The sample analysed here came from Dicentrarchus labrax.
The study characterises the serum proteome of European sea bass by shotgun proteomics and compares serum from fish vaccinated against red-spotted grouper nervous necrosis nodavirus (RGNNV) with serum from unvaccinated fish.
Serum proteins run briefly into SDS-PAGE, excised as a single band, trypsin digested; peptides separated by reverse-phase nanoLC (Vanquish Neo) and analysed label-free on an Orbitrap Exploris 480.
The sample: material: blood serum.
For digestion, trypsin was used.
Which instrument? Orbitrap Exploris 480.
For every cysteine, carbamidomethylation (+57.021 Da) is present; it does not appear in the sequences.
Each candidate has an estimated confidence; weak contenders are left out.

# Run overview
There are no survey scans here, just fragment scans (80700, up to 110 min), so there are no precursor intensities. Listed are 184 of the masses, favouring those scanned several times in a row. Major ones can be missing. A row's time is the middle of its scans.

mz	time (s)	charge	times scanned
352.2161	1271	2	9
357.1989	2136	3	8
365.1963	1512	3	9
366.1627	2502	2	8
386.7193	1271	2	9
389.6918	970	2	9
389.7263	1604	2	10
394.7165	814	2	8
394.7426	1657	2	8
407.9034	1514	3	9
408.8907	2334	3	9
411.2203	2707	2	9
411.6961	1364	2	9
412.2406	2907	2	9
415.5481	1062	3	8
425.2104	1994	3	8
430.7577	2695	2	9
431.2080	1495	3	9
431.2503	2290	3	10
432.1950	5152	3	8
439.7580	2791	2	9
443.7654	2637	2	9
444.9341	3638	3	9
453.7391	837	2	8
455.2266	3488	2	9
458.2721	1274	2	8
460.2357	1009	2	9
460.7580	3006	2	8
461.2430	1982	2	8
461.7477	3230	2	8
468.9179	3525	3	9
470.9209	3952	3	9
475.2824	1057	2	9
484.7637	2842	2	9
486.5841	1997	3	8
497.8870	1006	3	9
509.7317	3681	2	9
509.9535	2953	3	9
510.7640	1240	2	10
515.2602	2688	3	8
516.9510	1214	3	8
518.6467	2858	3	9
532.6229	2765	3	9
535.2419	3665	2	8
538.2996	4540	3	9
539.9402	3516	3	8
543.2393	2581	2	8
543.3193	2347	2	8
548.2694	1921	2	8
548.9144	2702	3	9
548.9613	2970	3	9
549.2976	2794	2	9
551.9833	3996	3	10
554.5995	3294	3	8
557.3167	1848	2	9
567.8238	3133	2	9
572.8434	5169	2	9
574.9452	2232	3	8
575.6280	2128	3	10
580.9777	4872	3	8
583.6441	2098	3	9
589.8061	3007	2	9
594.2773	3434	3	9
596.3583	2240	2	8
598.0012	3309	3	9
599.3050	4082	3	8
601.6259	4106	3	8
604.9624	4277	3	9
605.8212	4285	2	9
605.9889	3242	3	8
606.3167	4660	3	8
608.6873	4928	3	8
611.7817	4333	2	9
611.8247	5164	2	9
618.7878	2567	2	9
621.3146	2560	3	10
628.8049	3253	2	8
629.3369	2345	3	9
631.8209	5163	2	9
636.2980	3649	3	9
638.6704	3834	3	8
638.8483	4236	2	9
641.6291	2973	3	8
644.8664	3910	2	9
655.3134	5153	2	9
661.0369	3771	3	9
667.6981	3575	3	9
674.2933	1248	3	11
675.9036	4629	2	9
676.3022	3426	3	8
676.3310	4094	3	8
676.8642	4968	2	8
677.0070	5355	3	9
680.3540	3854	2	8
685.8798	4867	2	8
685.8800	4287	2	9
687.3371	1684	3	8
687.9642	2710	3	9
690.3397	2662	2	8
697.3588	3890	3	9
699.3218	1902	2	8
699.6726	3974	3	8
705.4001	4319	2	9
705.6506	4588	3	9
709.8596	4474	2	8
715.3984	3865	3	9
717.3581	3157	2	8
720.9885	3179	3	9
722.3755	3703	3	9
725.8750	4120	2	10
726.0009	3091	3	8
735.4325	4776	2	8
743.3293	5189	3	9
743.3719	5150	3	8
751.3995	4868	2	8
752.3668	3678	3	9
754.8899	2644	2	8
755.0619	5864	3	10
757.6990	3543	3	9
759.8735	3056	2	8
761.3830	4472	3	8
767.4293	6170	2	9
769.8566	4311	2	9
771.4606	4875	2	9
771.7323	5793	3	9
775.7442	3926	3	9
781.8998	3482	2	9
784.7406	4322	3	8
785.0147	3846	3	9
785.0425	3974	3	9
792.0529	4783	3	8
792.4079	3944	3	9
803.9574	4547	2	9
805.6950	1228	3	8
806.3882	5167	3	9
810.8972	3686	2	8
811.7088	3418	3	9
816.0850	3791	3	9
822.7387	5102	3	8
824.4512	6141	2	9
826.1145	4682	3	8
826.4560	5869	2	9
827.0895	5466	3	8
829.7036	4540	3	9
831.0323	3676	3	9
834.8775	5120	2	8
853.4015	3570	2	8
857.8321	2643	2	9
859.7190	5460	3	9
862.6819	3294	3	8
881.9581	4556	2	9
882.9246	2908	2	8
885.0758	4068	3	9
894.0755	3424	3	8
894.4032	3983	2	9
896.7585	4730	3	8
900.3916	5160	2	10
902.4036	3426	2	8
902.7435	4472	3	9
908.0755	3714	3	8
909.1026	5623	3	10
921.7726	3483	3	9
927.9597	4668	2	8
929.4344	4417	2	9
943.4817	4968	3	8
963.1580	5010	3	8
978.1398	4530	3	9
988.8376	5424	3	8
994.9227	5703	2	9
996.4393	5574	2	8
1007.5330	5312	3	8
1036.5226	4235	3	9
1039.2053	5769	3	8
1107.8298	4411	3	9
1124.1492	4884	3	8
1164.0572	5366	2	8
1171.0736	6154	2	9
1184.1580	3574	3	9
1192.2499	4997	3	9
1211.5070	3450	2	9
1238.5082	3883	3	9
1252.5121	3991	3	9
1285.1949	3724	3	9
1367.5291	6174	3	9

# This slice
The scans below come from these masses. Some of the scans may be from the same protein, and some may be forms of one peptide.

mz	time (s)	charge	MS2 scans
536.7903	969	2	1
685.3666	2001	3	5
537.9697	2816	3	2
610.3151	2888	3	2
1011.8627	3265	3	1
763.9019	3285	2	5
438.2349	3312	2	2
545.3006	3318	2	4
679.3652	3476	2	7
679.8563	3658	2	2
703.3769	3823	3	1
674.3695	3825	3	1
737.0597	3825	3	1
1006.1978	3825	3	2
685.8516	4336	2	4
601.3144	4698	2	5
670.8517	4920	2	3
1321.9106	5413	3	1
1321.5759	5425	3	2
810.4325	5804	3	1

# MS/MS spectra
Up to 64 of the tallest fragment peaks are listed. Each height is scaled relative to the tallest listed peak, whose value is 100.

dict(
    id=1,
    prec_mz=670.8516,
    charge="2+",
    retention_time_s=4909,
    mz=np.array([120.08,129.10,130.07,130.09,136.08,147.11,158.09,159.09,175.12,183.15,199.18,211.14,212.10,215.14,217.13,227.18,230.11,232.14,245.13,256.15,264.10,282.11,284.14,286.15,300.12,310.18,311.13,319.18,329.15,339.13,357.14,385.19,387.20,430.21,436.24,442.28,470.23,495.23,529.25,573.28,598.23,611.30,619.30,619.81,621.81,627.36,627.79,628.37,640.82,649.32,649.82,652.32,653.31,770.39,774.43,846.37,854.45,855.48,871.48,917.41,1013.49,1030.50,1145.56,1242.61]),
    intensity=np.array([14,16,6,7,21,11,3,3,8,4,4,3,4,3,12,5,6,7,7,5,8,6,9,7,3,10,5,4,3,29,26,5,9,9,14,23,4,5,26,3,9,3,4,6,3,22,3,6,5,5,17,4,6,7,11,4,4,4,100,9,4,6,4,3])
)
Interpreted peaks: imm. F at 120.08, y1-17 at 158.09, y1 at 175.12, int(LP-28) at 183.15, int(LP) at 211.14, int(PF-28) at 217.13, y2 at 232.14, int(PF) at 245.13, b3-18 at 282.11, b3 at 300.12, a4 at 329.15, b4-18 at 339.13, b4 at 357.14, int(PFGQ) at 430.21, y8^2+ at 436.24, b5 at 470.23, y6 at 627.36, y7 at 774.43, y8-17 at 854.45, y8 at 871.48
Leading candidate: (pyro)-QTSGLPFGQPIGR (99%)
Protein: Inter-alpha-trypsin inhibitor heavy chain 3b, tandem duplicate 1 (LOC127372346, A0A8P4KPX1)

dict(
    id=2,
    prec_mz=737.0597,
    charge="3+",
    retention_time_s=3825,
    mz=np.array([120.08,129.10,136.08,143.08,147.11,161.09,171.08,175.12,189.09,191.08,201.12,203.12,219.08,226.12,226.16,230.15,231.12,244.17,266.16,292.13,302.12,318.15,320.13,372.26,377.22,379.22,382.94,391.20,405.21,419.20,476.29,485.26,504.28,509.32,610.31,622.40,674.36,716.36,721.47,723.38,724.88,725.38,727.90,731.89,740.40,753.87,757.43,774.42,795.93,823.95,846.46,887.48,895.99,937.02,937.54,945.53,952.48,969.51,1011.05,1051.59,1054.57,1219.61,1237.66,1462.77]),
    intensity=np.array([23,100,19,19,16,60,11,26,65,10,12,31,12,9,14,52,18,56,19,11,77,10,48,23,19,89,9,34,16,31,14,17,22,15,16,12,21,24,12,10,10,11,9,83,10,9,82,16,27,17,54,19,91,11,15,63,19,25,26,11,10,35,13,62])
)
Interpreted peaks: y1-18 at 129.10, y1 at 147.11, a2 at 161.09, b2-18 at 171.08, b2 at 189.09, int(SM-28) at 191.08, int(VT) at 201.12, int(MV-28) at 203.12, int(SM) at 219.08, int(PQ) at 226.12, y2-18 at 226.16, int(TK) at 230.15, int(MV) at 231.12, y2 at 244.17, int(HK) at 266.16, a3 at 292.13, b3-18 at 302.12, int(SMV) at 318.15, b3 at 320.13, y3 at 372.26, a4 at 391.20, b4 at 419.20, y4 at 509.32, y5 at 622.40, y18^3+ at 674.36, y6 at 721.47, y13-17^2+ at 723.38, y13^2+ at 731.89, y14^2+ at 795.93, y15^2+ at 846.46, y16-17^2+ at 887.48, y16^2+ at 895.99, y17^2+ at 945.53, y18^2+ at 1011.05, y9 at 1051.59, y19^2+ at 1054.57, y11 at 1237.66, y13 at 1462.77
Leading candidate: TSMVVTKPQGENTDVLHKPK (99%)
Protein: Inter-alpha-trypsin inhibitor heavy chain 3b, tandem duplicate 1 (LOC127372346, A0A8P4KPX1)

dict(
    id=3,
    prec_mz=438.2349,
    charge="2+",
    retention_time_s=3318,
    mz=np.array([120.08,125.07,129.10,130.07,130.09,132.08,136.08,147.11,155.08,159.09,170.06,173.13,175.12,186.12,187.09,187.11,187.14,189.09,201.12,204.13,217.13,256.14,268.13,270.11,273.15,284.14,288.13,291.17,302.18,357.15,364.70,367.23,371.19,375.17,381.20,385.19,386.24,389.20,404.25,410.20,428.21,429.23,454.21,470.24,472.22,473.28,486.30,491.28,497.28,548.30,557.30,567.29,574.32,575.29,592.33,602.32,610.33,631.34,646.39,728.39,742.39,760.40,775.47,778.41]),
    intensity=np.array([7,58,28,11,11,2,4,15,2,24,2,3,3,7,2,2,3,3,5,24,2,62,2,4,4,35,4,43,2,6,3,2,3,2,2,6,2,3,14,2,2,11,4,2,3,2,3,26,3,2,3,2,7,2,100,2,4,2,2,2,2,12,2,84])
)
Interpreted peaks: y1-18 at 129.10, y1-17 at 130.09, y1 at 147.11, imm. W at 159.09, int(SL-28) at 173.13, y2-18 at 186.12, y2-17 at 187.11, int(TS) at 189.09, int(SL) at 201.12, y2 at 204.13, a2 at 256.14, y3-18 at 273.15, b2 at 284.14, y3 at 291.17, int(WTS-18) at 357.15, int(WTS) at 375.17, y7-17^2+ at 381.20, b3 at 385.19, y4-18 at 386.24, int(TSLS) at 389.20, y4 at 404.25, prec-18^2+ at 429.23, b4-18 at 454.21, b4 at 472.22, y5 at 491.28, b5-18 at 567.29, y6-18 at 574.32, y6 at 592.33, y7-18 at 760.40, y7 at 778.41
Leading candidate: PWTSLSGK (99%)
Protein: Inter-alpha-trypsin inhibitor heavy chain 3b, tandem duplicate 1 (LOC127372346, A0A8P4KPX1)

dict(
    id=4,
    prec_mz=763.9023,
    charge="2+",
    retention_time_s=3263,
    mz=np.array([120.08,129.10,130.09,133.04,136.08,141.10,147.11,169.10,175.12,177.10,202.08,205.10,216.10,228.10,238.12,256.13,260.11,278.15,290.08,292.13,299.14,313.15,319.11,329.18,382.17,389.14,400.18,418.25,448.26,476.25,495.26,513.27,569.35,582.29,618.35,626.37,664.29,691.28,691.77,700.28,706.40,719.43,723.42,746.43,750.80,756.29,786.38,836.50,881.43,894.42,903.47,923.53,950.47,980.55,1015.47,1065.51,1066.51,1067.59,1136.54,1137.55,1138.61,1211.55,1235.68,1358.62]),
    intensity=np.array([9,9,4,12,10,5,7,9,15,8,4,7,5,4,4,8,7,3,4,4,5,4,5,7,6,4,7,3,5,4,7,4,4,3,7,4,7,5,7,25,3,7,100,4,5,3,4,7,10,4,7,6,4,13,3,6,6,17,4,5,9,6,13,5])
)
Interpreted peaks: imm. F at 120.08, int(PA-28) at 141.10, int(PA) at 169.10, y1 at 175.12, a2 at 177.10, b2 at 205.10, int(ASG) at 216.10, int(SPA-18) at 238.12, int(SPA) at 256.13, b3 at 292.13, int(PASG) at 313.15, int(PASGS) at 400.18, int(PGPPV) at 448.26, int(PASGSI) at 513.27, y5 at 569.35, y13^2+ at 618.35, y6 at 626.37, y7-17 at 706.40, y7 at 723.42, b9-18 at 786.38, y8 at 836.50, y9 at 923.53, y10 at 980.55, y11 at 1067.59, y12 at 1138.61, y13 at 1235.68
Leading candidate: GFSPASGSIPGPPVTR (99%)
Protein: Inter-alpha-trypsin inhibitor heavy chain 3b, tandem duplicate 1 (LOC127372346, A0A8P4KPX1)

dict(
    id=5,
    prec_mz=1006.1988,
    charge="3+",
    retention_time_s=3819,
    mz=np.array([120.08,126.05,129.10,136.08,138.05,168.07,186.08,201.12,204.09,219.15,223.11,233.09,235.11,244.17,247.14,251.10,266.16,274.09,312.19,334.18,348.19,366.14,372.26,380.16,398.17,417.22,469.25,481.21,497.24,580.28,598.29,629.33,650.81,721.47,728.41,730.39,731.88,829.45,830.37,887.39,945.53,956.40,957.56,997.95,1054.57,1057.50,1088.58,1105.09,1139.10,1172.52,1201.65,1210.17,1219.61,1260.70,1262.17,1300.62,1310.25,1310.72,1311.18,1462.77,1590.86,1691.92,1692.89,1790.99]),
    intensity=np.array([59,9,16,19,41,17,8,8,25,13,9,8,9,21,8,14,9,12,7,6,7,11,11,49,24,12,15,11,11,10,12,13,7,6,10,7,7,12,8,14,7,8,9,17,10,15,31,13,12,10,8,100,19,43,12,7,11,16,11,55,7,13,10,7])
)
Relative to scan 2, this peptide measures about 807.42 Da heavier. Shared peaks include that scan's y2, y3, y6, y13, y13^2+, y17^2+ and y19^2+.
Interpreted peaks: imm. F at 120.08, y1-18 at 129.10, imm. Y at 136.08, int(VT) at 201.12, int(FV-28) at 219.15, a2 at 223.11, b2-18 at 233.09, int(SF) at 235.11, y2 at 244.17, int(FV) at 247.14, b2 at 251.10, int(HK) at 266.16, int(TPL) at 312.19, int(FVT) at 348.19, y3 at 372.26, b3-18 at 380.16, b3 at 398.17, int(SMVV) at 417.22, a4 at 469.25, b4 at 497.24, b5-18 at 580.28, b5 at 598.29, int(PLTSMV) at 629.33, y6 at 721.47, y13^2+ at 731.88, y17^2+ at 945.53, y19^2+ at 1054.57, y20^2+ at 1105.09, y22-17^2+ at 1201.65, y22^2+ at 1210.17, y23^2+ at 1260.70, y13 at 1462.77, y14 at 1590.86, y15 at 1691.92, y16 at 1790.99
Leading candidate: YSFVTPLTSMVVTKPQGENTDVLHKPK (99%)
Protein: Inter-alpha-trypsin inhibitor heavy chain 3b, tandem duplicate 1 (LOC127372346, A0A8P4KPX1)

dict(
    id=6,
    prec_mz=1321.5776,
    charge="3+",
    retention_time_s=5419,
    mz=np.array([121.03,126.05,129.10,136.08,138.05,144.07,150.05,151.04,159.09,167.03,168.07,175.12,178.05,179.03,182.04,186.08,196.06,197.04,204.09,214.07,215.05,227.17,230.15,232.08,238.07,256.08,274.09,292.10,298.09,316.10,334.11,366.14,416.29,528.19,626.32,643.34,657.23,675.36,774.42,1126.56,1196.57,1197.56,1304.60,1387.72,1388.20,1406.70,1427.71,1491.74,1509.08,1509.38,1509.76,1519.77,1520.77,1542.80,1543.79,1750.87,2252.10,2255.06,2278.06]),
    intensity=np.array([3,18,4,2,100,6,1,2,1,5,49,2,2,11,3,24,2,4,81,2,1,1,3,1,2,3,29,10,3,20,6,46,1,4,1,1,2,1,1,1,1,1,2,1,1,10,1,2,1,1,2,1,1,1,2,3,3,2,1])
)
Interpreted peaks: no ion series assigned
Leading candidate: unassigned

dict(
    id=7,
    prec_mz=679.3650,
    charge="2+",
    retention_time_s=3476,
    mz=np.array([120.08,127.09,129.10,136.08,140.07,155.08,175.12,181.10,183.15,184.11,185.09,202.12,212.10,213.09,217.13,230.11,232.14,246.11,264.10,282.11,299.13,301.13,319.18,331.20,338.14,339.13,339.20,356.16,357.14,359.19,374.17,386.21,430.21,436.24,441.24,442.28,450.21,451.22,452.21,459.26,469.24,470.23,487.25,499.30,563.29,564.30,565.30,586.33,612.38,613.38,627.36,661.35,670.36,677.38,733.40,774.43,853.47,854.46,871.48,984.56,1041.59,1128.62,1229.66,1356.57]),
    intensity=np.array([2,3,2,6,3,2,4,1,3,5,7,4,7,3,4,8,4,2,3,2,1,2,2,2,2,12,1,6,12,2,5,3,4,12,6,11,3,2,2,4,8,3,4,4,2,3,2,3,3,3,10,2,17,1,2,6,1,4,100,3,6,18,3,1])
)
Compared with scan 1, the neutral mass is about 17.03 Da heavier. The peaks in common include scan 1's y1, y2, y6, y7, y8 and y8^2+. Shifted by that mass: that scan's b4 to 374.17, b5 to 487.25.
Interpreted peaks: imm. F at 120.08, y1 at 175.12, a2 at 202.12, b2-18 at 212.10, b2-17 at 213.09, b2 at 230.11, y2 at 232.14, int(TSG) at 246.11, b3-18 at 299.13, int(QPI) at 339.20, b4-18 at 356.16, b4-17 at 357.14, int(TSGL) at 359.19, b4 at 374.17, int(PFGQ) at 430.21, y8^2+ at 436.24, a5 at 459.26, b5-18 at 469.24, b5 at 487.25, y6 at 627.36, prec-18^2+ at 670.36, y7 at 774.43, y8 at 871.48, y9 at 984.56, y10 at 1041.59, y11 at 1128.62, y12 at 1229.66
Leading candidate: QTSGLPFGQPIGR (99%)
Protein: Inter-alpha-trypsin inhibitor heavy chain 3b, tandem duplicate 1 (LOC127372346, A0A8P4KPX1)

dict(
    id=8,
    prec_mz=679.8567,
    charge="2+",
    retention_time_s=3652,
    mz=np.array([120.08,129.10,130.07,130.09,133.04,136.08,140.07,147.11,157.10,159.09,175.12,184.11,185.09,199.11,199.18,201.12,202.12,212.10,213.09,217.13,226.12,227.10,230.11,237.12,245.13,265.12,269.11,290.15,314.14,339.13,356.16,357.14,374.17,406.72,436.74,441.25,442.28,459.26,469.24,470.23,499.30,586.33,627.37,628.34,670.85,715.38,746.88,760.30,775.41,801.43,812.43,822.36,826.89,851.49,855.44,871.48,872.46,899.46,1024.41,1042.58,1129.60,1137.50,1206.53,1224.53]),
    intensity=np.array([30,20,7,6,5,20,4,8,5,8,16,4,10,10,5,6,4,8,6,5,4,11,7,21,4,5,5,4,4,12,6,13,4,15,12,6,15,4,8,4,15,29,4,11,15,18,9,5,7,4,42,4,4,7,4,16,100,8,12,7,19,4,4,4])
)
Relative to scan 7, this peptide measures about 0.98 Da heavier. Shared peaks include scan 7's b2, b4 and y1. Moved by the same mass, divided by the ion's charge: that scan's y6 to 628.34, y7 to 775.41, y8 to 872.46, y8^2+ to 436.74, y10 to 1042.58.
Interpreted peaks: imm. F at 120.08, y1 at 175.12, int(Q(deam)P-28) at 199.11, a2 at 202.12, b2-18 at 212.10, b2-17 at 213.09, int(PF-28) at 217.13, int(Q(deam)P) at 227.10, b2 at 230.11, int(PF) at 245.13, b4-18 at 356.16, b4-17 at 357.14, b4 at 374.17, y8^2+ at 436.74, y4 at 442.28, b5-18 at 469.24, b5-17 at 470.23, y6 at 628.34, prec-18^2+ at 670.85, y7 at 775.41, y8-17 at 855.44, y8 at 872.46, y10 at 1042.58, y11 at 1129.60
Leading candidate: QTSGLPFGQ(deam)PIGR (95%)
Protein: Inter-alpha-trypsin inhibitor heavy chain 3b, tandem duplicate 1 (LOC127372346, A0A8P4KPX1)

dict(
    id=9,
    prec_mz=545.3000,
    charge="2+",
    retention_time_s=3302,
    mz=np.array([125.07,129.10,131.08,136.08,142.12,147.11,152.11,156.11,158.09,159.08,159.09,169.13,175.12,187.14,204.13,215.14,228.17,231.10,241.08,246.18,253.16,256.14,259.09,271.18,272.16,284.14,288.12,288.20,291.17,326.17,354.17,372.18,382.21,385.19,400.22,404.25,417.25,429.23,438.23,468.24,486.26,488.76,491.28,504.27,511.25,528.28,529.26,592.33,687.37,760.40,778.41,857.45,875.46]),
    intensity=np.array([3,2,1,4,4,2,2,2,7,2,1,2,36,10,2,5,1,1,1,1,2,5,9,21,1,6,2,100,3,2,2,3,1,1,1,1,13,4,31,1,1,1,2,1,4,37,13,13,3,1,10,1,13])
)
Against scan 3, this peptide measures about 214.13 Da heavier. Recurring here: scan 3's y1, y2, y3, y4, y5, y6 and y7.
Interpreted peaks: y1-18 at 129.10, y1 at 147.11, imm. W at 159.09, a2 at 187.14, y2 at 204.13, b2 at 215.14, y3 at 291.17, int(TPW) at 385.19, y4 at 404.25, y8-18^2+ at 429.23, y8^2+ at 438.23, y9^2+ at 488.76, y5 at 491.28, y6 at 592.33, y7-18 at 760.40, y7 at 778.41, y8-18 at 857.45, y8 at 875.46
Leading candidate: LTPWTSLSGK (99%)
Protein: Inter-alpha-trypsin inhibitor heavy chain 3b, tandem duplicate 1 (LOC127372346, A0A8P4KPX1)

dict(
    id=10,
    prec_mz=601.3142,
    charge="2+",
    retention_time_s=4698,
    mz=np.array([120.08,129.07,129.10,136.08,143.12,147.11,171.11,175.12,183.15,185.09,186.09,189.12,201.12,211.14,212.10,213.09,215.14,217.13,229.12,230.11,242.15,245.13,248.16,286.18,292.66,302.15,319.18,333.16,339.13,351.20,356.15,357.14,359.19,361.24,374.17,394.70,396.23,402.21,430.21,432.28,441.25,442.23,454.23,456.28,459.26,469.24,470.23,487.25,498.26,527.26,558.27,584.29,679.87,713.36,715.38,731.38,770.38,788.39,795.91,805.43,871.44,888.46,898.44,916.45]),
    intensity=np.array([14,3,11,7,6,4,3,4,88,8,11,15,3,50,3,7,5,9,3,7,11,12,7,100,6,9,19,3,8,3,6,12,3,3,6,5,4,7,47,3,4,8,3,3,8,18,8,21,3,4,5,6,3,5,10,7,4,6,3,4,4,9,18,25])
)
Relative to scan 7, the neutral mass is about 156.10 Da lighter. Shared peaks include that scan's b2, b4 and b5. Moved by the same mass: scan 7's y8 to 715.38 (y7 here).
Interpreted peaks: imm. F at 120.08, y2-18 at 171.11, int(LP-28) at 183.15, int(GQ) at 186.09, y2 at 189.12, int(LP) at 211.14, b2-18 at 212.10, b2-17 at 213.09, int(PF-28) at 217.13, b2 at 230.11, int(PF) at 245.13, y3 at 286.18, int(PFG) at 302.15, int(FGQ) at 333.16, b4-18 at 356.15, b4-17 at 357.14, int(TSGL) at 359.19, b4 at 374.17, y4-18 at 396.23, int(PFGQ) at 430.21, y5-17 at 454.23, a5 at 459.26, b5-18 at 469.24, b5-17 at 470.23, b5 at 487.25, int(PFGQP) at 527.26, b7-18 at 713.36, y7 at 715.38, b7 at 731.38, b8-18 at 770.38, b8 at 788.39, a9 at 888.46, b9-18 at 898.44, b9 at 916.45
Leading candidate: QTSGLPFGQPIG (99%)
Protein: Inter-alpha-trypsin inhibitor heavy chain 3b, tandem duplicate 1 (LOC127372346, A0A8P4KPX1)

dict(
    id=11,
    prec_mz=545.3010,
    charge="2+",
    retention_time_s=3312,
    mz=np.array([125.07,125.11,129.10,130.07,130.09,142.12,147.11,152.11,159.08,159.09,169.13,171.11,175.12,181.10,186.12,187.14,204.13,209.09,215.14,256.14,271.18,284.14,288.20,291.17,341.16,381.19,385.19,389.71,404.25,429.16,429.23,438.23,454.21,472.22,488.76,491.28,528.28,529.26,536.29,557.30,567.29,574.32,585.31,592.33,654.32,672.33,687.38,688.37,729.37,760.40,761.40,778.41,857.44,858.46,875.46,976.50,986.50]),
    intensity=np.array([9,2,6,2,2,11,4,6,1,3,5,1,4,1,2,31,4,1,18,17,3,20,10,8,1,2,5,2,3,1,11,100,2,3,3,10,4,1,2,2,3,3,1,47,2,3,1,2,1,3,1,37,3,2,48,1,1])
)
Same precursor as scan 9 and at about the same time. Shared peaks include that scan's y3, y4, y5, y6, y7, y8, y8^2+ and y9^2+.
Interpreted peaks: y1-18 at 129.10, y1-17 at 130.09, y1 at 147.11, imm. W at 159.09, y2-18 at 186.12, a2 at 187.14, y2 at 204.13, b2 at 215.14, int(PW-28) at 256.14, int(PW) at 284.14, y3 at 291.17, y7-17^2+ at 381.19, int(TPW) at 385.19, y7^2+ at 389.71, y4 at 404.25, y8-18^2+ at 429.23, y8^2+ at 438.23, int(PWTS) at 472.22, y9^2+ at 488.76, y5 at 491.28, prec-18^2+ at 536.29, y6-18 at 574.32, y6 at 592.33, int(PWTSLS) at 672.33, y7-18 at 760.40, y7 at 778.41, y8 at 875.46, y9 at 976.50
Leading candidate: LTPWTSLSGK (99%)
Protein: Inter-alpha-trypsin inhibitor heavy chain 3b, tandem duplicate 1 (LOC127372346, A0A8P4KPX1)

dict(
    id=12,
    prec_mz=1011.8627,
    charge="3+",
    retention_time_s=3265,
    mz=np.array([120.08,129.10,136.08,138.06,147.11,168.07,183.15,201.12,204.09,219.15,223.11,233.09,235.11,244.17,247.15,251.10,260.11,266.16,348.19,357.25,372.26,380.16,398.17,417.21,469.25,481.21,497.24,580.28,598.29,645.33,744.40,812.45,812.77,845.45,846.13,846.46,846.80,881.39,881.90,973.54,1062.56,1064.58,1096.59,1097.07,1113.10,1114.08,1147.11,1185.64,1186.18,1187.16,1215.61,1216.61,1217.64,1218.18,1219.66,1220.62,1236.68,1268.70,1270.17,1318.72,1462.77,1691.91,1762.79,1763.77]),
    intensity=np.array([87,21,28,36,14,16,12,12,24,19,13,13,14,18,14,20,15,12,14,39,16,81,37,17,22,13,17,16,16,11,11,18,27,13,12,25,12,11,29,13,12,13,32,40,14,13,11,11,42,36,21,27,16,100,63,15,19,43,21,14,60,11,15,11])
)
Interpreted peaks: imm. F at 120.08, y1-18 at 129.10, imm. Y at 136.08, y1 at 147.11, int(VT) at 201.12, int(FV-28) at 219.15, a2 at 223.11, b2-18 at 233.09, int(SF) at 235.11, y2 at 244.17, int(FV) at 247.15, b2 at 251.10, int(HK) at 266.16, int(FVT) at 348.19, y3 at 372.26, b3-18 at 380.16, b3 at 398.17, a4 at 469.25, b4 at 497.24, b5-18 at 580.28, b5 at 598.29, int(PLTSM(ox)V) at 645.33, y15^2+ at 846.46, y19^2+ at 1062.56, y20^2+ at 1113.10, y11-18 at 1219.66, y11-17 at 1220.62, y13 at 1462.77, y15 at 1691.91
Leading candidate: YSFVTPLTSM(ox)VVTKPQGENTDVLHKPK selected as M+1 (90%)
Protein: Inter-alpha-trypsin inhibitor heavy chain 3b, tandem duplicate 1 (LOC127372346, A0A8P4KPX1)

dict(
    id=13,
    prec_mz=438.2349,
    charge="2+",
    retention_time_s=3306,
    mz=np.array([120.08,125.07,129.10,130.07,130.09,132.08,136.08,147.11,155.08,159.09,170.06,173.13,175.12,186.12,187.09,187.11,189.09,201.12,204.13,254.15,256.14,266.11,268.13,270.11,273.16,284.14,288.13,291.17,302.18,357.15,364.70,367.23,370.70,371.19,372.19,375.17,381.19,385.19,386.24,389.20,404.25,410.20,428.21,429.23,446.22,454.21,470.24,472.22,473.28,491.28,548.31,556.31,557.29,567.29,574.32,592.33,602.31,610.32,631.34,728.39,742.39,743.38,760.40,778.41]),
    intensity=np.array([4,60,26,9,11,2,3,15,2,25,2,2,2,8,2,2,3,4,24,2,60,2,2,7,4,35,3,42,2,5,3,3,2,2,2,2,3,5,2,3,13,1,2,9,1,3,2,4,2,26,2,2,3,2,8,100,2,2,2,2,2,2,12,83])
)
Same precursor as scan 3 and at about the same time. The peaks in common include scan 3's b4, y1, y2, y3, y4, y5, y6 and y7.
Interpreted peaks: y1-18 at 129.10, y1-17 at 130.09, y1 at 147.11, imm. W at 159.09, int(SL-28) at 173.13, y2-18 at 186.12, y2-17 at 187.11, int(TS) at 189.09, int(SL) at 201.12, y2 at 204.13, a2 at 256.14, y3-18 at 273.16, b2 at 284.14, y3 at 291.17, int(WTS-18) at 357.15, int(WTS) at 375.17, y7-17^2+ at 381.19, b3 at 385.19, y4-18 at 386.24, int(TSLS) at 389.20, y4 at 404.25, prec-18^2+ at 429.23, b4-18 at 454.21, b4 at 472.22, y5 at 491.28, b5-18 at 567.29, y6-18 at 574.32, y6 at 592.33, y7-18 at 760.40, y7 at 778.41
Leading candidate: PWTSLSGK (99%)
Protein: Inter-alpha-trypsin inhibitor heavy chain 3b, tandem duplicate 1 (LOC127372346, A0A8P4KPX1)

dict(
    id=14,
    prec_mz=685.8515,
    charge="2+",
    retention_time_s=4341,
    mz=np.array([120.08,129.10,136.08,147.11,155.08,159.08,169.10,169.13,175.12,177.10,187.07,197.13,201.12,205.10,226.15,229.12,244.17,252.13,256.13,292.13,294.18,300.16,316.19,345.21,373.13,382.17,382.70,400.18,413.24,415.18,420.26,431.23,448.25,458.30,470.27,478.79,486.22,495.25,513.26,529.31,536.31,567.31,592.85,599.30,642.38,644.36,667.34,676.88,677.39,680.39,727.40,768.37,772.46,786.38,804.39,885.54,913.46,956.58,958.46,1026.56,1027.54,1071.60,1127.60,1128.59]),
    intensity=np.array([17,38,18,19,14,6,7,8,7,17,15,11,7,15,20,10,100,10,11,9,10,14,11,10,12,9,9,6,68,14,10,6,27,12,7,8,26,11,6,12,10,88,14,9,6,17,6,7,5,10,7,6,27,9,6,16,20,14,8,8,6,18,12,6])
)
Against scan 4, this peptide measures about 156.10 Da lighter. Recurring here: that scan's b2 and b3. Shifted by that mass: that scan's y5 to 413.24 (y4 here), y6 to 470.27 (y5 here), y7 to 567.31 (y6 here), y8 to 680.39 (y7 here).
Interpreted peaks: imm. F at 120.08, a2 at 177.10, y2-18 at 201.12, b2 at 205.10, int(PGP) at 252.13, int(SPA) at 256.13, b3 at 292.13, int(PPV) at 294.18, y3 at 316.19, int(PASGS) at 400.18, y4 at 413.24, int(PGPPV) at 448.25, y5 at 470.27, int(PASGSI) at 513.26, y6 at 567.31, y7 at 680.39, b9-18 at 786.38, b9 at 804.39, b11 at 958.46
Leading candidate: GFSPASGSIPGPPVT (99%)
Protein: Inter-alpha-trypsin inhibitor heavy chain 3b, tandem duplicate 1 (LOC127372346, A0A8P4KPX1)

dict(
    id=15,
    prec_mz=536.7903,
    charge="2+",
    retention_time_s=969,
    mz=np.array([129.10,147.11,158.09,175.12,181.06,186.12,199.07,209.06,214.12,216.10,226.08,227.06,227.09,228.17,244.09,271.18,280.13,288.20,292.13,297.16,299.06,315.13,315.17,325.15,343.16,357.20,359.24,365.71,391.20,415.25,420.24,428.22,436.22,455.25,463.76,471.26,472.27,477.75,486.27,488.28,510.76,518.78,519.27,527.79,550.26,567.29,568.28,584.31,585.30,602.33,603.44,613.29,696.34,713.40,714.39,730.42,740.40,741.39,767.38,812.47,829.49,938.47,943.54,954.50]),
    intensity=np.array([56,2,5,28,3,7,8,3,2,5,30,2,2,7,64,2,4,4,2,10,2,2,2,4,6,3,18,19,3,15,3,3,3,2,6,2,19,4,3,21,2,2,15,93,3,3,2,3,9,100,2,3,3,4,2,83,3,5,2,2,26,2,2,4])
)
Interpreted peaks: y1-17 at 158.09, y1 at 175.12, int(NV-28) at 186.12, int(NV) at 214.12, a2 at 216.10, b2-18 at 226.08, b2-17 at 227.06, int(VK) at 228.17, b2 at 244.09, y2-17 at 271.18, y2 at 288.20, a3 at 315.17, b3-18 at 325.15, b3 at 343.16, y6-17^2+ at 357.20, y3 at 359.24, y6^2+ at 365.71, y7^2+ at 415.25, y8-17^2+ at 463.76, y8^2+ at 472.27, y4 at 488.28, prec-18^2+ at 527.79, b5-18 at 567.29, b5-17 at 568.28, y5-18 at 584.31, b5 at 585.30, y5 at 602.33, b6-18 at 696.34, y6-17 at 713.40, y6 at 730.42, y7-17 at 812.47, y7 at 829.49, y8 at 943.54
Leading candidate: ENVKNEALR (99%)
Protein: Inter-alpha-trypsin inhibitor heavy chain 3b, tandem duplicate 1 (LOC127372346, A0A8P4KPX1)

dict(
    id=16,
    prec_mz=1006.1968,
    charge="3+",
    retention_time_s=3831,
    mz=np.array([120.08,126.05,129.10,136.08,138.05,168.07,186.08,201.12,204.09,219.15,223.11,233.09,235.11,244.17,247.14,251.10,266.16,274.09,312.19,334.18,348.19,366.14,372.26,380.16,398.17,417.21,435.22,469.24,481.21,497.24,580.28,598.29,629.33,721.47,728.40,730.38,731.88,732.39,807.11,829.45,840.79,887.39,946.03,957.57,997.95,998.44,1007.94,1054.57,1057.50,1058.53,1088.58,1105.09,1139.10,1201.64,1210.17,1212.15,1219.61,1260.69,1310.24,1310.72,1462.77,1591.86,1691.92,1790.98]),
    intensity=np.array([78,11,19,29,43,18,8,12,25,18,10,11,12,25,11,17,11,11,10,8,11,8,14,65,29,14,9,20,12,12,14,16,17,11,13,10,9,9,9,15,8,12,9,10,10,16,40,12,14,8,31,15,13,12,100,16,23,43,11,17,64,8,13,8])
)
Same precursor as scan 5 and at about the same time. The peaks in common include scan 5's y13, y13^2+, y15, y16, y19^2+, y20^2+, y22^2+ and y23^2+.
Interpreted peaks: imm. F at 120.08, y1-18 at 129.10, imm. Y at 136.08, int(VT) at 201.12, int(FV-28) at 219.15, a2 at 223.11, b2-18 at 233.09, int(SF) at 235.11, y2 at 244.17, int(FV) at 247.14, b2 at 251.10, int(HK) at 266.16, int(TPL) at 312.19, int(FVT) at 348.19, y3 at 372.26, b3-18 at 380.16, b3 at 398.17, int(SFVT) at 435.22, a4 at 469.24, b4 at 497.24, b5-18 at 580.28, b5 at 598.29, int(PLTSMV) at 629.33, y6 at 721.47, y13^2+ at 731.88, y13^2+ iso1 at 732.39, y19^2+ at 1054.57, y20^2+ at 1105.09, y22-17^2+ at 1201.64, y22^2+ at 1210.17, y23^2+ at 1260.69, y13 at 1462.77, y15 at 1691.92, y16 at 1790.98
Leading candidate: YSFVTPLTSMVVTKPQGENTDVLHKPK (90%)
Protein: Inter-alpha-trypsin inhibitor heavy chain 3b, tandem duplicate 1 (LOC127372346, A0A8P4KPX1)

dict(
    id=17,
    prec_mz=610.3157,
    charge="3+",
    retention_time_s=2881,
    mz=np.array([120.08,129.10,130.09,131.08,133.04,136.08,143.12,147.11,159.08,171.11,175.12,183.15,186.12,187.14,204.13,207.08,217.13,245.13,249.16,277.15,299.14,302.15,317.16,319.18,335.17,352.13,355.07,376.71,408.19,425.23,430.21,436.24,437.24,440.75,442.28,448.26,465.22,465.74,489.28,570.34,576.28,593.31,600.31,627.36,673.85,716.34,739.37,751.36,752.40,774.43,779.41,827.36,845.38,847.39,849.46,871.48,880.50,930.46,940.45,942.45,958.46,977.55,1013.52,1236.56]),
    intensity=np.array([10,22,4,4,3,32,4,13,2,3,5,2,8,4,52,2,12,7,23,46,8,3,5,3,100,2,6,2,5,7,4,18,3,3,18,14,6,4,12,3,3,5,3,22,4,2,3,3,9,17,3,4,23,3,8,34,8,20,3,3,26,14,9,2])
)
Compared with scan 7, this peptide measures about 471.21 Da heavier. Recurring here: that scan's y1, y6, y7, y8 and y8^2+. Moved by the same mass: scan 7's b4 to 845.38 (b8 here), b5 to 958.46 (b9 here).
Interpreted peaks: imm. F at 120.08, a2 at 159.08, y1 at 175.12, int(PFG) at 302.15, int(PFGQ) at 430.21, y8^2+ at 436.24, y4 at 442.28, y5 at 570.34, y6 at 627.36, y7 at 774.43, b8-18 at 827.36, b8 at 845.38, y8 at 871.48, a9 at 930.46, b9-18 at 940.45, b9 at 958.46
Leading candidate: EGERQTSGLPFGQPIGR (90%)
Protein: Inter-alpha-trypsin inhibitor heavy chain 3b, tandem duplicate 1 (LOC127372346, A0A8P4KPX1)

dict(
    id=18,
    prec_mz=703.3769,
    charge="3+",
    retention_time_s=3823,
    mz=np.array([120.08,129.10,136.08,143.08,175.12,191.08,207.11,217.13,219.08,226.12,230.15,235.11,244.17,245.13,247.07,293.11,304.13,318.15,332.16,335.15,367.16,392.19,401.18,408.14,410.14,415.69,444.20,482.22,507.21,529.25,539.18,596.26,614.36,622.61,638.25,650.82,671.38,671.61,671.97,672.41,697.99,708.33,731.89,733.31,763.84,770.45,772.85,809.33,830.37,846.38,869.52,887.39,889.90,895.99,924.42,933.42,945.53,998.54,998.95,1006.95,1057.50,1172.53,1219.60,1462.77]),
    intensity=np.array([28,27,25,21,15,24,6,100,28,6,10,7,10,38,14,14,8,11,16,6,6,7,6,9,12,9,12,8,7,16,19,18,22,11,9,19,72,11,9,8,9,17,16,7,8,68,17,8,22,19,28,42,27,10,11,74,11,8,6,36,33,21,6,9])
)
Against scan 2, the neutral mass is about 101.05 Da lighter. Shared peaks include that scan's y2, y13, y13^2+, y16^2+ and y17^2+. Moved by the same mass: scan 2's b3 to 219.08 (b2 here), b4 to 318.15 (b3 here).
Interpreted peaks: y1-18 at 129.10, a2 at 191.08, b2 at 219.08, y2 at 244.17, b3 at 318.15, y13^2+ at 731.89, y16^2+ at 895.99, y17^2+ at 945.53, y13 at 1462.77
Leading candidate: SMVVTKPQGENTDVLHKPK (60%)
Protein: Inter-alpha-trypsin inhibitor heavy chain 3b, tandem duplicate 1 (LOC127372346, A0A8P4KPX1), if the peptide is right

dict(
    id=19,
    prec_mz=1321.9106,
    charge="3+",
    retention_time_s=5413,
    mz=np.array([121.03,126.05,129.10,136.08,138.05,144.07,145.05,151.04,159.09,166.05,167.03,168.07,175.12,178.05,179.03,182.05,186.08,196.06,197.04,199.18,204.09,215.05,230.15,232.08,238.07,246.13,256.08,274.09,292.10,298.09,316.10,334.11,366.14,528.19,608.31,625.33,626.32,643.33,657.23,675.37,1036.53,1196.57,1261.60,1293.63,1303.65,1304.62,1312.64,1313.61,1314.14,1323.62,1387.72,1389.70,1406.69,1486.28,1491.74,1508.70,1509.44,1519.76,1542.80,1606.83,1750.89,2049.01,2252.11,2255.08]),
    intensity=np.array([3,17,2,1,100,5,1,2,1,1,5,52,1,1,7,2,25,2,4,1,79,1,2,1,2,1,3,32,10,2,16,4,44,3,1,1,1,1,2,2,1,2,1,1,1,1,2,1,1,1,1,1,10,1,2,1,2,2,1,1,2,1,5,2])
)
Interpreted peaks: y1-18 at 129.10, HexNAc fragment oxonium at 138.05, HexNAc fragment oxonium at 144.07, HexNAc-2H2O oxonium at 168.07, HexNAc-H2O oxonium at 186.08, HexNAc oxonium at 204.09, NeuAc-H2O oxonium at 274.09, NeuAc oxonium at 292.10, HexHexNAc oxonium at 366.14, Hex2HexNAc oxonium at 528.19, b6-18 at 625.33, b6-17 at 626.32, b6 at 643.33, HexHexNAcNeuAc oxonium at 657.23, y7 at 675.37, y10 at 1036.53, y11 at 1196.57, y13 at 1406.69, y14 at 1519.76, y15 at 1606.83, Y0 at 2049.01, Y1 at 2252.11
Leading candidate: TVN(HexNAc4Hex5NeuAc1)QSLPLCFDVSGDVGLK selected as M+1 (90%)
Protein: Inter-alpha-trypsin inhibitor heavy chain 3b, tandem duplicate 1 (LOC127372346, A0A8P4KPX1)

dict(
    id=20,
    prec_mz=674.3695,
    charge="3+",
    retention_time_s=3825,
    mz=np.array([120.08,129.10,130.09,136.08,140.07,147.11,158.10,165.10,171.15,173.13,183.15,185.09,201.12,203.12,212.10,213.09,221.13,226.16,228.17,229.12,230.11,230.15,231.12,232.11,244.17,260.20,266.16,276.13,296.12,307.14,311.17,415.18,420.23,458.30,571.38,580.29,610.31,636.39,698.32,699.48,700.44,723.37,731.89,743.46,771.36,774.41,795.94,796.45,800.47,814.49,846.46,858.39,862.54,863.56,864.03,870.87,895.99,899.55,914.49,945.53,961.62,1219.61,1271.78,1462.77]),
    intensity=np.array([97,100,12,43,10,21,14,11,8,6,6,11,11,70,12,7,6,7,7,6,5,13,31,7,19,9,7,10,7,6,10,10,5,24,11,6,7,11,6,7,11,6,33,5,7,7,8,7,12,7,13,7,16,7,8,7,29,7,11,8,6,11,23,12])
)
Against scan 2, this peptide measures about 188.07 Da lighter. Shared peaks include scan 2's y1, y2, y13, y13^2+, y14^2+, y15^2+, y16^2+ and y17^2+.
Interpreted peaks: y1-18 at 129.10, y1-17 at 130.09, y1 at 147.11, a2 at 203.12, y2-18 at 226.16, b2 at 231.12, y2 at 244.17, y13-17^2+ at 723.37, y13^2+ at 731.89, y14^2+ at 795.94, y15^2+ at 846.46, y16^2+ at 895.99, y17^2+ at 945.53, y13 at 1462.77
Leading candidate: MVVTKPQGENTDVLHKPK (90%)
Protein: Inter-alpha-trypsin inhibitor heavy chain 3b, tandem duplicate 1 (LOC127372346, A0A8P4KPX1)

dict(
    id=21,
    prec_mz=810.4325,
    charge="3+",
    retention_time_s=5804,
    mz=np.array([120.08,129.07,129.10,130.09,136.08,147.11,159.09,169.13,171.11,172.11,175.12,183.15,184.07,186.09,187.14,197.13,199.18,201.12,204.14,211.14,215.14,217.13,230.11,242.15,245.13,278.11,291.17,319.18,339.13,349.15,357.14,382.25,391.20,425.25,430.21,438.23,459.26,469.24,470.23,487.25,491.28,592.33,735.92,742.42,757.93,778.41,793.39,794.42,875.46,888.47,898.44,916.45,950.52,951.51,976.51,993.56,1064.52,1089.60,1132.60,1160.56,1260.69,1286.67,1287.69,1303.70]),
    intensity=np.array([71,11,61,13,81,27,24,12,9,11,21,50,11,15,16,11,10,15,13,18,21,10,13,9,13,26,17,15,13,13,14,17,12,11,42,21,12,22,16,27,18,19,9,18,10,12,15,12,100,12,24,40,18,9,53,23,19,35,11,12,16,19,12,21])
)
Interpreted peaks: imm. F at 120.08, y1-18 at 129.10, y1-17 at 130.09, y1 at 147.11, imm. W at 159.09, int(GL) at 171.11, int(LP-28) at 183.15, int(GQ) at 186.09, int(LT-28) at 187.14, int(LT-18) at 197.13, int(SL) at 201.12, y2 at 204.14, int(LP) at 211.14, int(LT) at 215.14, int(PF-28) at 217.13, b2 at 230.11, int(PF) at 245.13, y3 at 291.17, int(PFGQ) at 430.21, y8^2+ at 438.23, a5 at 459.26, b5-18 at 469.24, b5-17 at 470.23, b5 at 487.25, y5 at 491.28, y6 at 592.33, y7 at 778.41, y8 at 875.46, b9-18 at 898.44, b9 at 916.45, y9 at 976.51, y10 at 1089.60, b22-18^2+ at 1132.60
Leading candidate: QTSGLPFGQPIGRLTPWTSLSGK selected as M+1 (45%); QTSGLPFGQ(deam)PIGRLTPWTSLSGK (40%)
Deamidation and a 13C precursor both add about 1 Da.
Protein: Inter-alpha-trypsin inhibitor heavy chain 3b, tandem duplicate 1 (LOC127372346, A0A8P4KPX1)

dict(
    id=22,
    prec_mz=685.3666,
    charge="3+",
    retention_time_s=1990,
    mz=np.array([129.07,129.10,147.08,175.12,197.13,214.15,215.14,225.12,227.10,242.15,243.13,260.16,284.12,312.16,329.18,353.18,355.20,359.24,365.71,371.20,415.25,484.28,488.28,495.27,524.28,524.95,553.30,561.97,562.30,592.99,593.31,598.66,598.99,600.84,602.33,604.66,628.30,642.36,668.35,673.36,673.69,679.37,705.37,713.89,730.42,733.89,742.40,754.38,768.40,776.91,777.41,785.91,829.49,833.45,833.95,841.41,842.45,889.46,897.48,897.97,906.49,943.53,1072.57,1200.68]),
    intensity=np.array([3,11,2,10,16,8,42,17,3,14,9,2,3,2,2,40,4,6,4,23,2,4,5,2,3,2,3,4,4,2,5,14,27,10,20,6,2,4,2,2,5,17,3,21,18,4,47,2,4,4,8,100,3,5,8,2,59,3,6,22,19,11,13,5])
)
Relative to scan 15, this peptide measures about 981.51 Da heavier. The peaks in common include scan 15's y3, y4, y5, y6, y6^2+, y7, y7^2+ and y8.
Interpreted peaks: y1 at 175.12, int(LQ-28) at 214.15, a2 at 215.14, b2-18 at 225.12, int(PE) at 227.10, int(LQ) at 242.15, b2 at 243.13, int(GPE) at 284.12, int(QLS) at 329.18, b3-18 at 353.18, int(PEK) at 355.20, y3 at 359.24, y6^2+ at 365.71, b3 at 371.20, y7^2+ at 415.25, b4 at 484.28, y4 at 488.28, b5-18 at 553.30, y15^3+ at 561.97, y15^3+ iso1 at 562.30, y10^2+ at 600.84, y5 at 602.33, y16^3+ at 604.66, y17^3+ at 642.36, prec-18^3+ at 679.37, y12-17^2+ at 705.37, y12^2+ at 713.89, y6 at 730.42, y13-17^2+ at 733.89, y13^2+ at 742.40, y14-18^2+ at 776.91, y14-17^2+ at 777.41, y14^2+ at 785.91, y7 at 829.49, y15-18^2+ at 833.45, y15-18^2+ iso1 at 833.95, y15^2+ at 842.45, y16-18^2+ at 897.48, y16-17^2+ at 897.97, y16^2+ at 906.49, y8 at 943.53, y9 at 1072.57, y10 at 1200.68
Leading candidate: ELQLSGPEKENVKNEALR (99%)
Protein: Inter-alpha-trypsin inhibitor heavy chain 3b, tandem duplicate 1 (LOC127372346, A0A8P4KPX1)

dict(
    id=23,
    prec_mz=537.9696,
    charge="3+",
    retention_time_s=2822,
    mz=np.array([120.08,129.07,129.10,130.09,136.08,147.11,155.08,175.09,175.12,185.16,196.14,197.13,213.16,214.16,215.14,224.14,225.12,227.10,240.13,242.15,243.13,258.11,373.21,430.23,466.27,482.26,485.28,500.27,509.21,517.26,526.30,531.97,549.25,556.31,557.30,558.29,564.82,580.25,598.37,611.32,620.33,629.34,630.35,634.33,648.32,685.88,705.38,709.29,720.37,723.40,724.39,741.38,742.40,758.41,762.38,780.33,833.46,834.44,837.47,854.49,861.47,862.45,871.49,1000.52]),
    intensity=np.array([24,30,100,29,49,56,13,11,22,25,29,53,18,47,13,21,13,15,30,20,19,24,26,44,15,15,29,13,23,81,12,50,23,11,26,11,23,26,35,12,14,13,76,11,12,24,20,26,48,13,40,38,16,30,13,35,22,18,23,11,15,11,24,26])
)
Interpreted peaks: y1-18 at 129.10, y1-17 at 130.09, y1 at 147.11, int(GP) at 155.08, a2 at 214.16, int(LE-28) at 215.14, b2-18 at 224.14, b2-17 at 225.12, int(PE) at 227.10, b2 at 242.15, int(LE) at 243.13, y3 at 373.21, y4 at 430.23, b4-18 at 466.27, int(LEKE) at 500.27, y5 at 517.26, prec-18^3+ at 531.97, y10-17^2+ at 556.31, y10^2+ at 564.82, y11-18^2+ at 620.33, y11^2+ at 629.34, y6 at 630.35, y12^2+ at 685.88, b6-18 at 723.40, b6-17 at 724.39, y7-17 at 741.38, y7 at 758.41, b7-17 at 837.47, b7 at 854.49, y8 at 871.49, y9 at 1000.52
Leading candidate: QLLEKELQLSGPEK (99%)
Protein: Inter-alpha-trypsin inhibitor heavy chain 3b, tandem duplicate 1 (LOC127372346, A0A8P4KPX1)
Looks chimeric with: RALSEYLAEASSCR [z=3] - y1 at 175.12, y4 at 509.21, b5 at 557.30, y5 at 580.25, y6 at 709.29, b6 at 720.37, y7 at 780.33, b7 at 833.46

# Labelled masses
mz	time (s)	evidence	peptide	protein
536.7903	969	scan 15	ENVKNEALR	Inter-alpha-trypsin inhibitor heavy chain 3b, tandem duplicate 1 (A0A8P4KPX1)
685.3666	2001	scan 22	ELQLSGPEKENVKNEALR	Inter-alpha-trypsin inhibitor heavy chain 3b, tandem duplicate 1 (A0A8P4KPX1)
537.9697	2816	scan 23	QLLEKELQLSGPEK	Inter-alpha-trypsin inhibitor heavy chain 3b, tandem duplicate 1 (A0A8P4KPX1)
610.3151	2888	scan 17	EGERQTSGLPFGQPIGR	Inter-alpha-trypsin inhibitor heavy chain 3b, tandem duplicate 1 (A0A8P4KPX1)
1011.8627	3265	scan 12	YSFVTPLTSM(ox)VVTKPQGENTDVLHKPK selected as M+1	Inter-alpha-trypsin inhibitor heavy chain 3b, tandem duplicate 1 (A0A8P4KPX1)
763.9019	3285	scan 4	GFSPASGSIPGPPVTR	Inter-alpha-trypsin inhibitor heavy chain 3b, tandem duplicate 1 (A0A8P4KPX1)
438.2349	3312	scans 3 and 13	PWTSLSGK	Inter-alpha-trypsin inhibitor heavy chain 3b, tandem duplicate 1 (A0A8P4KPX1)
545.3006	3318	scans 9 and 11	LTPWTSLSGK	Inter-alpha-trypsin inhibitor heavy chain 3b, tandem duplicate 1 (A0A8P4KPX1)
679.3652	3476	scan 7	QTSGLPFGQPIGR	Inter-alpha-trypsin inhibitor heavy chain 3b, tandem duplicate 1 (A0A8P4KPX1)
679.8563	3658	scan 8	QTSGLPFGQ(deam)PIGR	Inter-alpha-trypsin inhibitor heavy chain 3b, tandem duplicate 1 (A0A8P4KPX1)
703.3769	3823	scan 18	SMVVTKPQGENTDVLHKPK (uncertain)	Inter-alpha-trypsin inhibitor heavy chain 3b, tandem duplicate 1 (A0A8P4KPX1), if the peptide is right
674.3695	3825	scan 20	MVVTKPQGENTDVLHKPK	Inter-alpha-trypsin inhibitor heavy chain 3b, tandem duplicate 1 (A0A8P4KPX1)
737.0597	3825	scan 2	TSMVVTKPQGENTDVLHKPK	Inter-alpha-trypsin inhibitor heavy chain 3b, tandem duplicate 1 (A0A8P4KPX1)
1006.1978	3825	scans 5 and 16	YSFVTPLTSMVVTKPQGENTDVLHKPK	Inter-alpha-trypsin inhibitor heavy chain 3b, tandem duplicate 1 (A0A8P4KPX1)
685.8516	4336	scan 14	GFSPASGSIPGPPVT	Inter-alpha-trypsin inhibitor heavy chain 3b, tandem duplicate 1 (A0A8P4KPX1)
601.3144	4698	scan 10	QTSGLPFGQPIG	Inter-alpha-trypsin inhibitor heavy chain 3b, tandem duplicate 1 (A0A8P4KPX1)
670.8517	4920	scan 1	(pyro)-QTSGLPFGQPIGR	Inter-alpha-trypsin inhibitor heavy chain 3b, tandem duplicate 1 (A0A8P4KPX1)
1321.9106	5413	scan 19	TVN(HexNAc4Hex5NeuAc1)QSLPLCFDVSGDVGLK selected as M+1	Inter-alpha-trypsin inhibitor heavy chain 3b, tandem duplicate 1 (A0A8P4KPX1)
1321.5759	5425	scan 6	no label	-
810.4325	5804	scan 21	QTSGLPFGQPIGRLTPWTSLSGK selected as M+1 (uncertain)	Inter-alpha-trypsin inhibitor heavy chain 3b, tandem duplicate 1 (A0A8P4KPX1)

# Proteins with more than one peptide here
- Scans 1, 2, 3, 4, 5, 7, 8, 9, 10, 11, 12, 13, 14, 15, 16, 17, 19, 20, 21, 22 and 23: 15 peptides of Inter-alpha-trypsin inhibitor heavy chain 3b, tandem duplicate 1 (LOC127372346, A0A8P4KPX1). These scans cover residues 536-558, 563-632 and 722-740 of its 919 residues. Scan 18 may belong here too.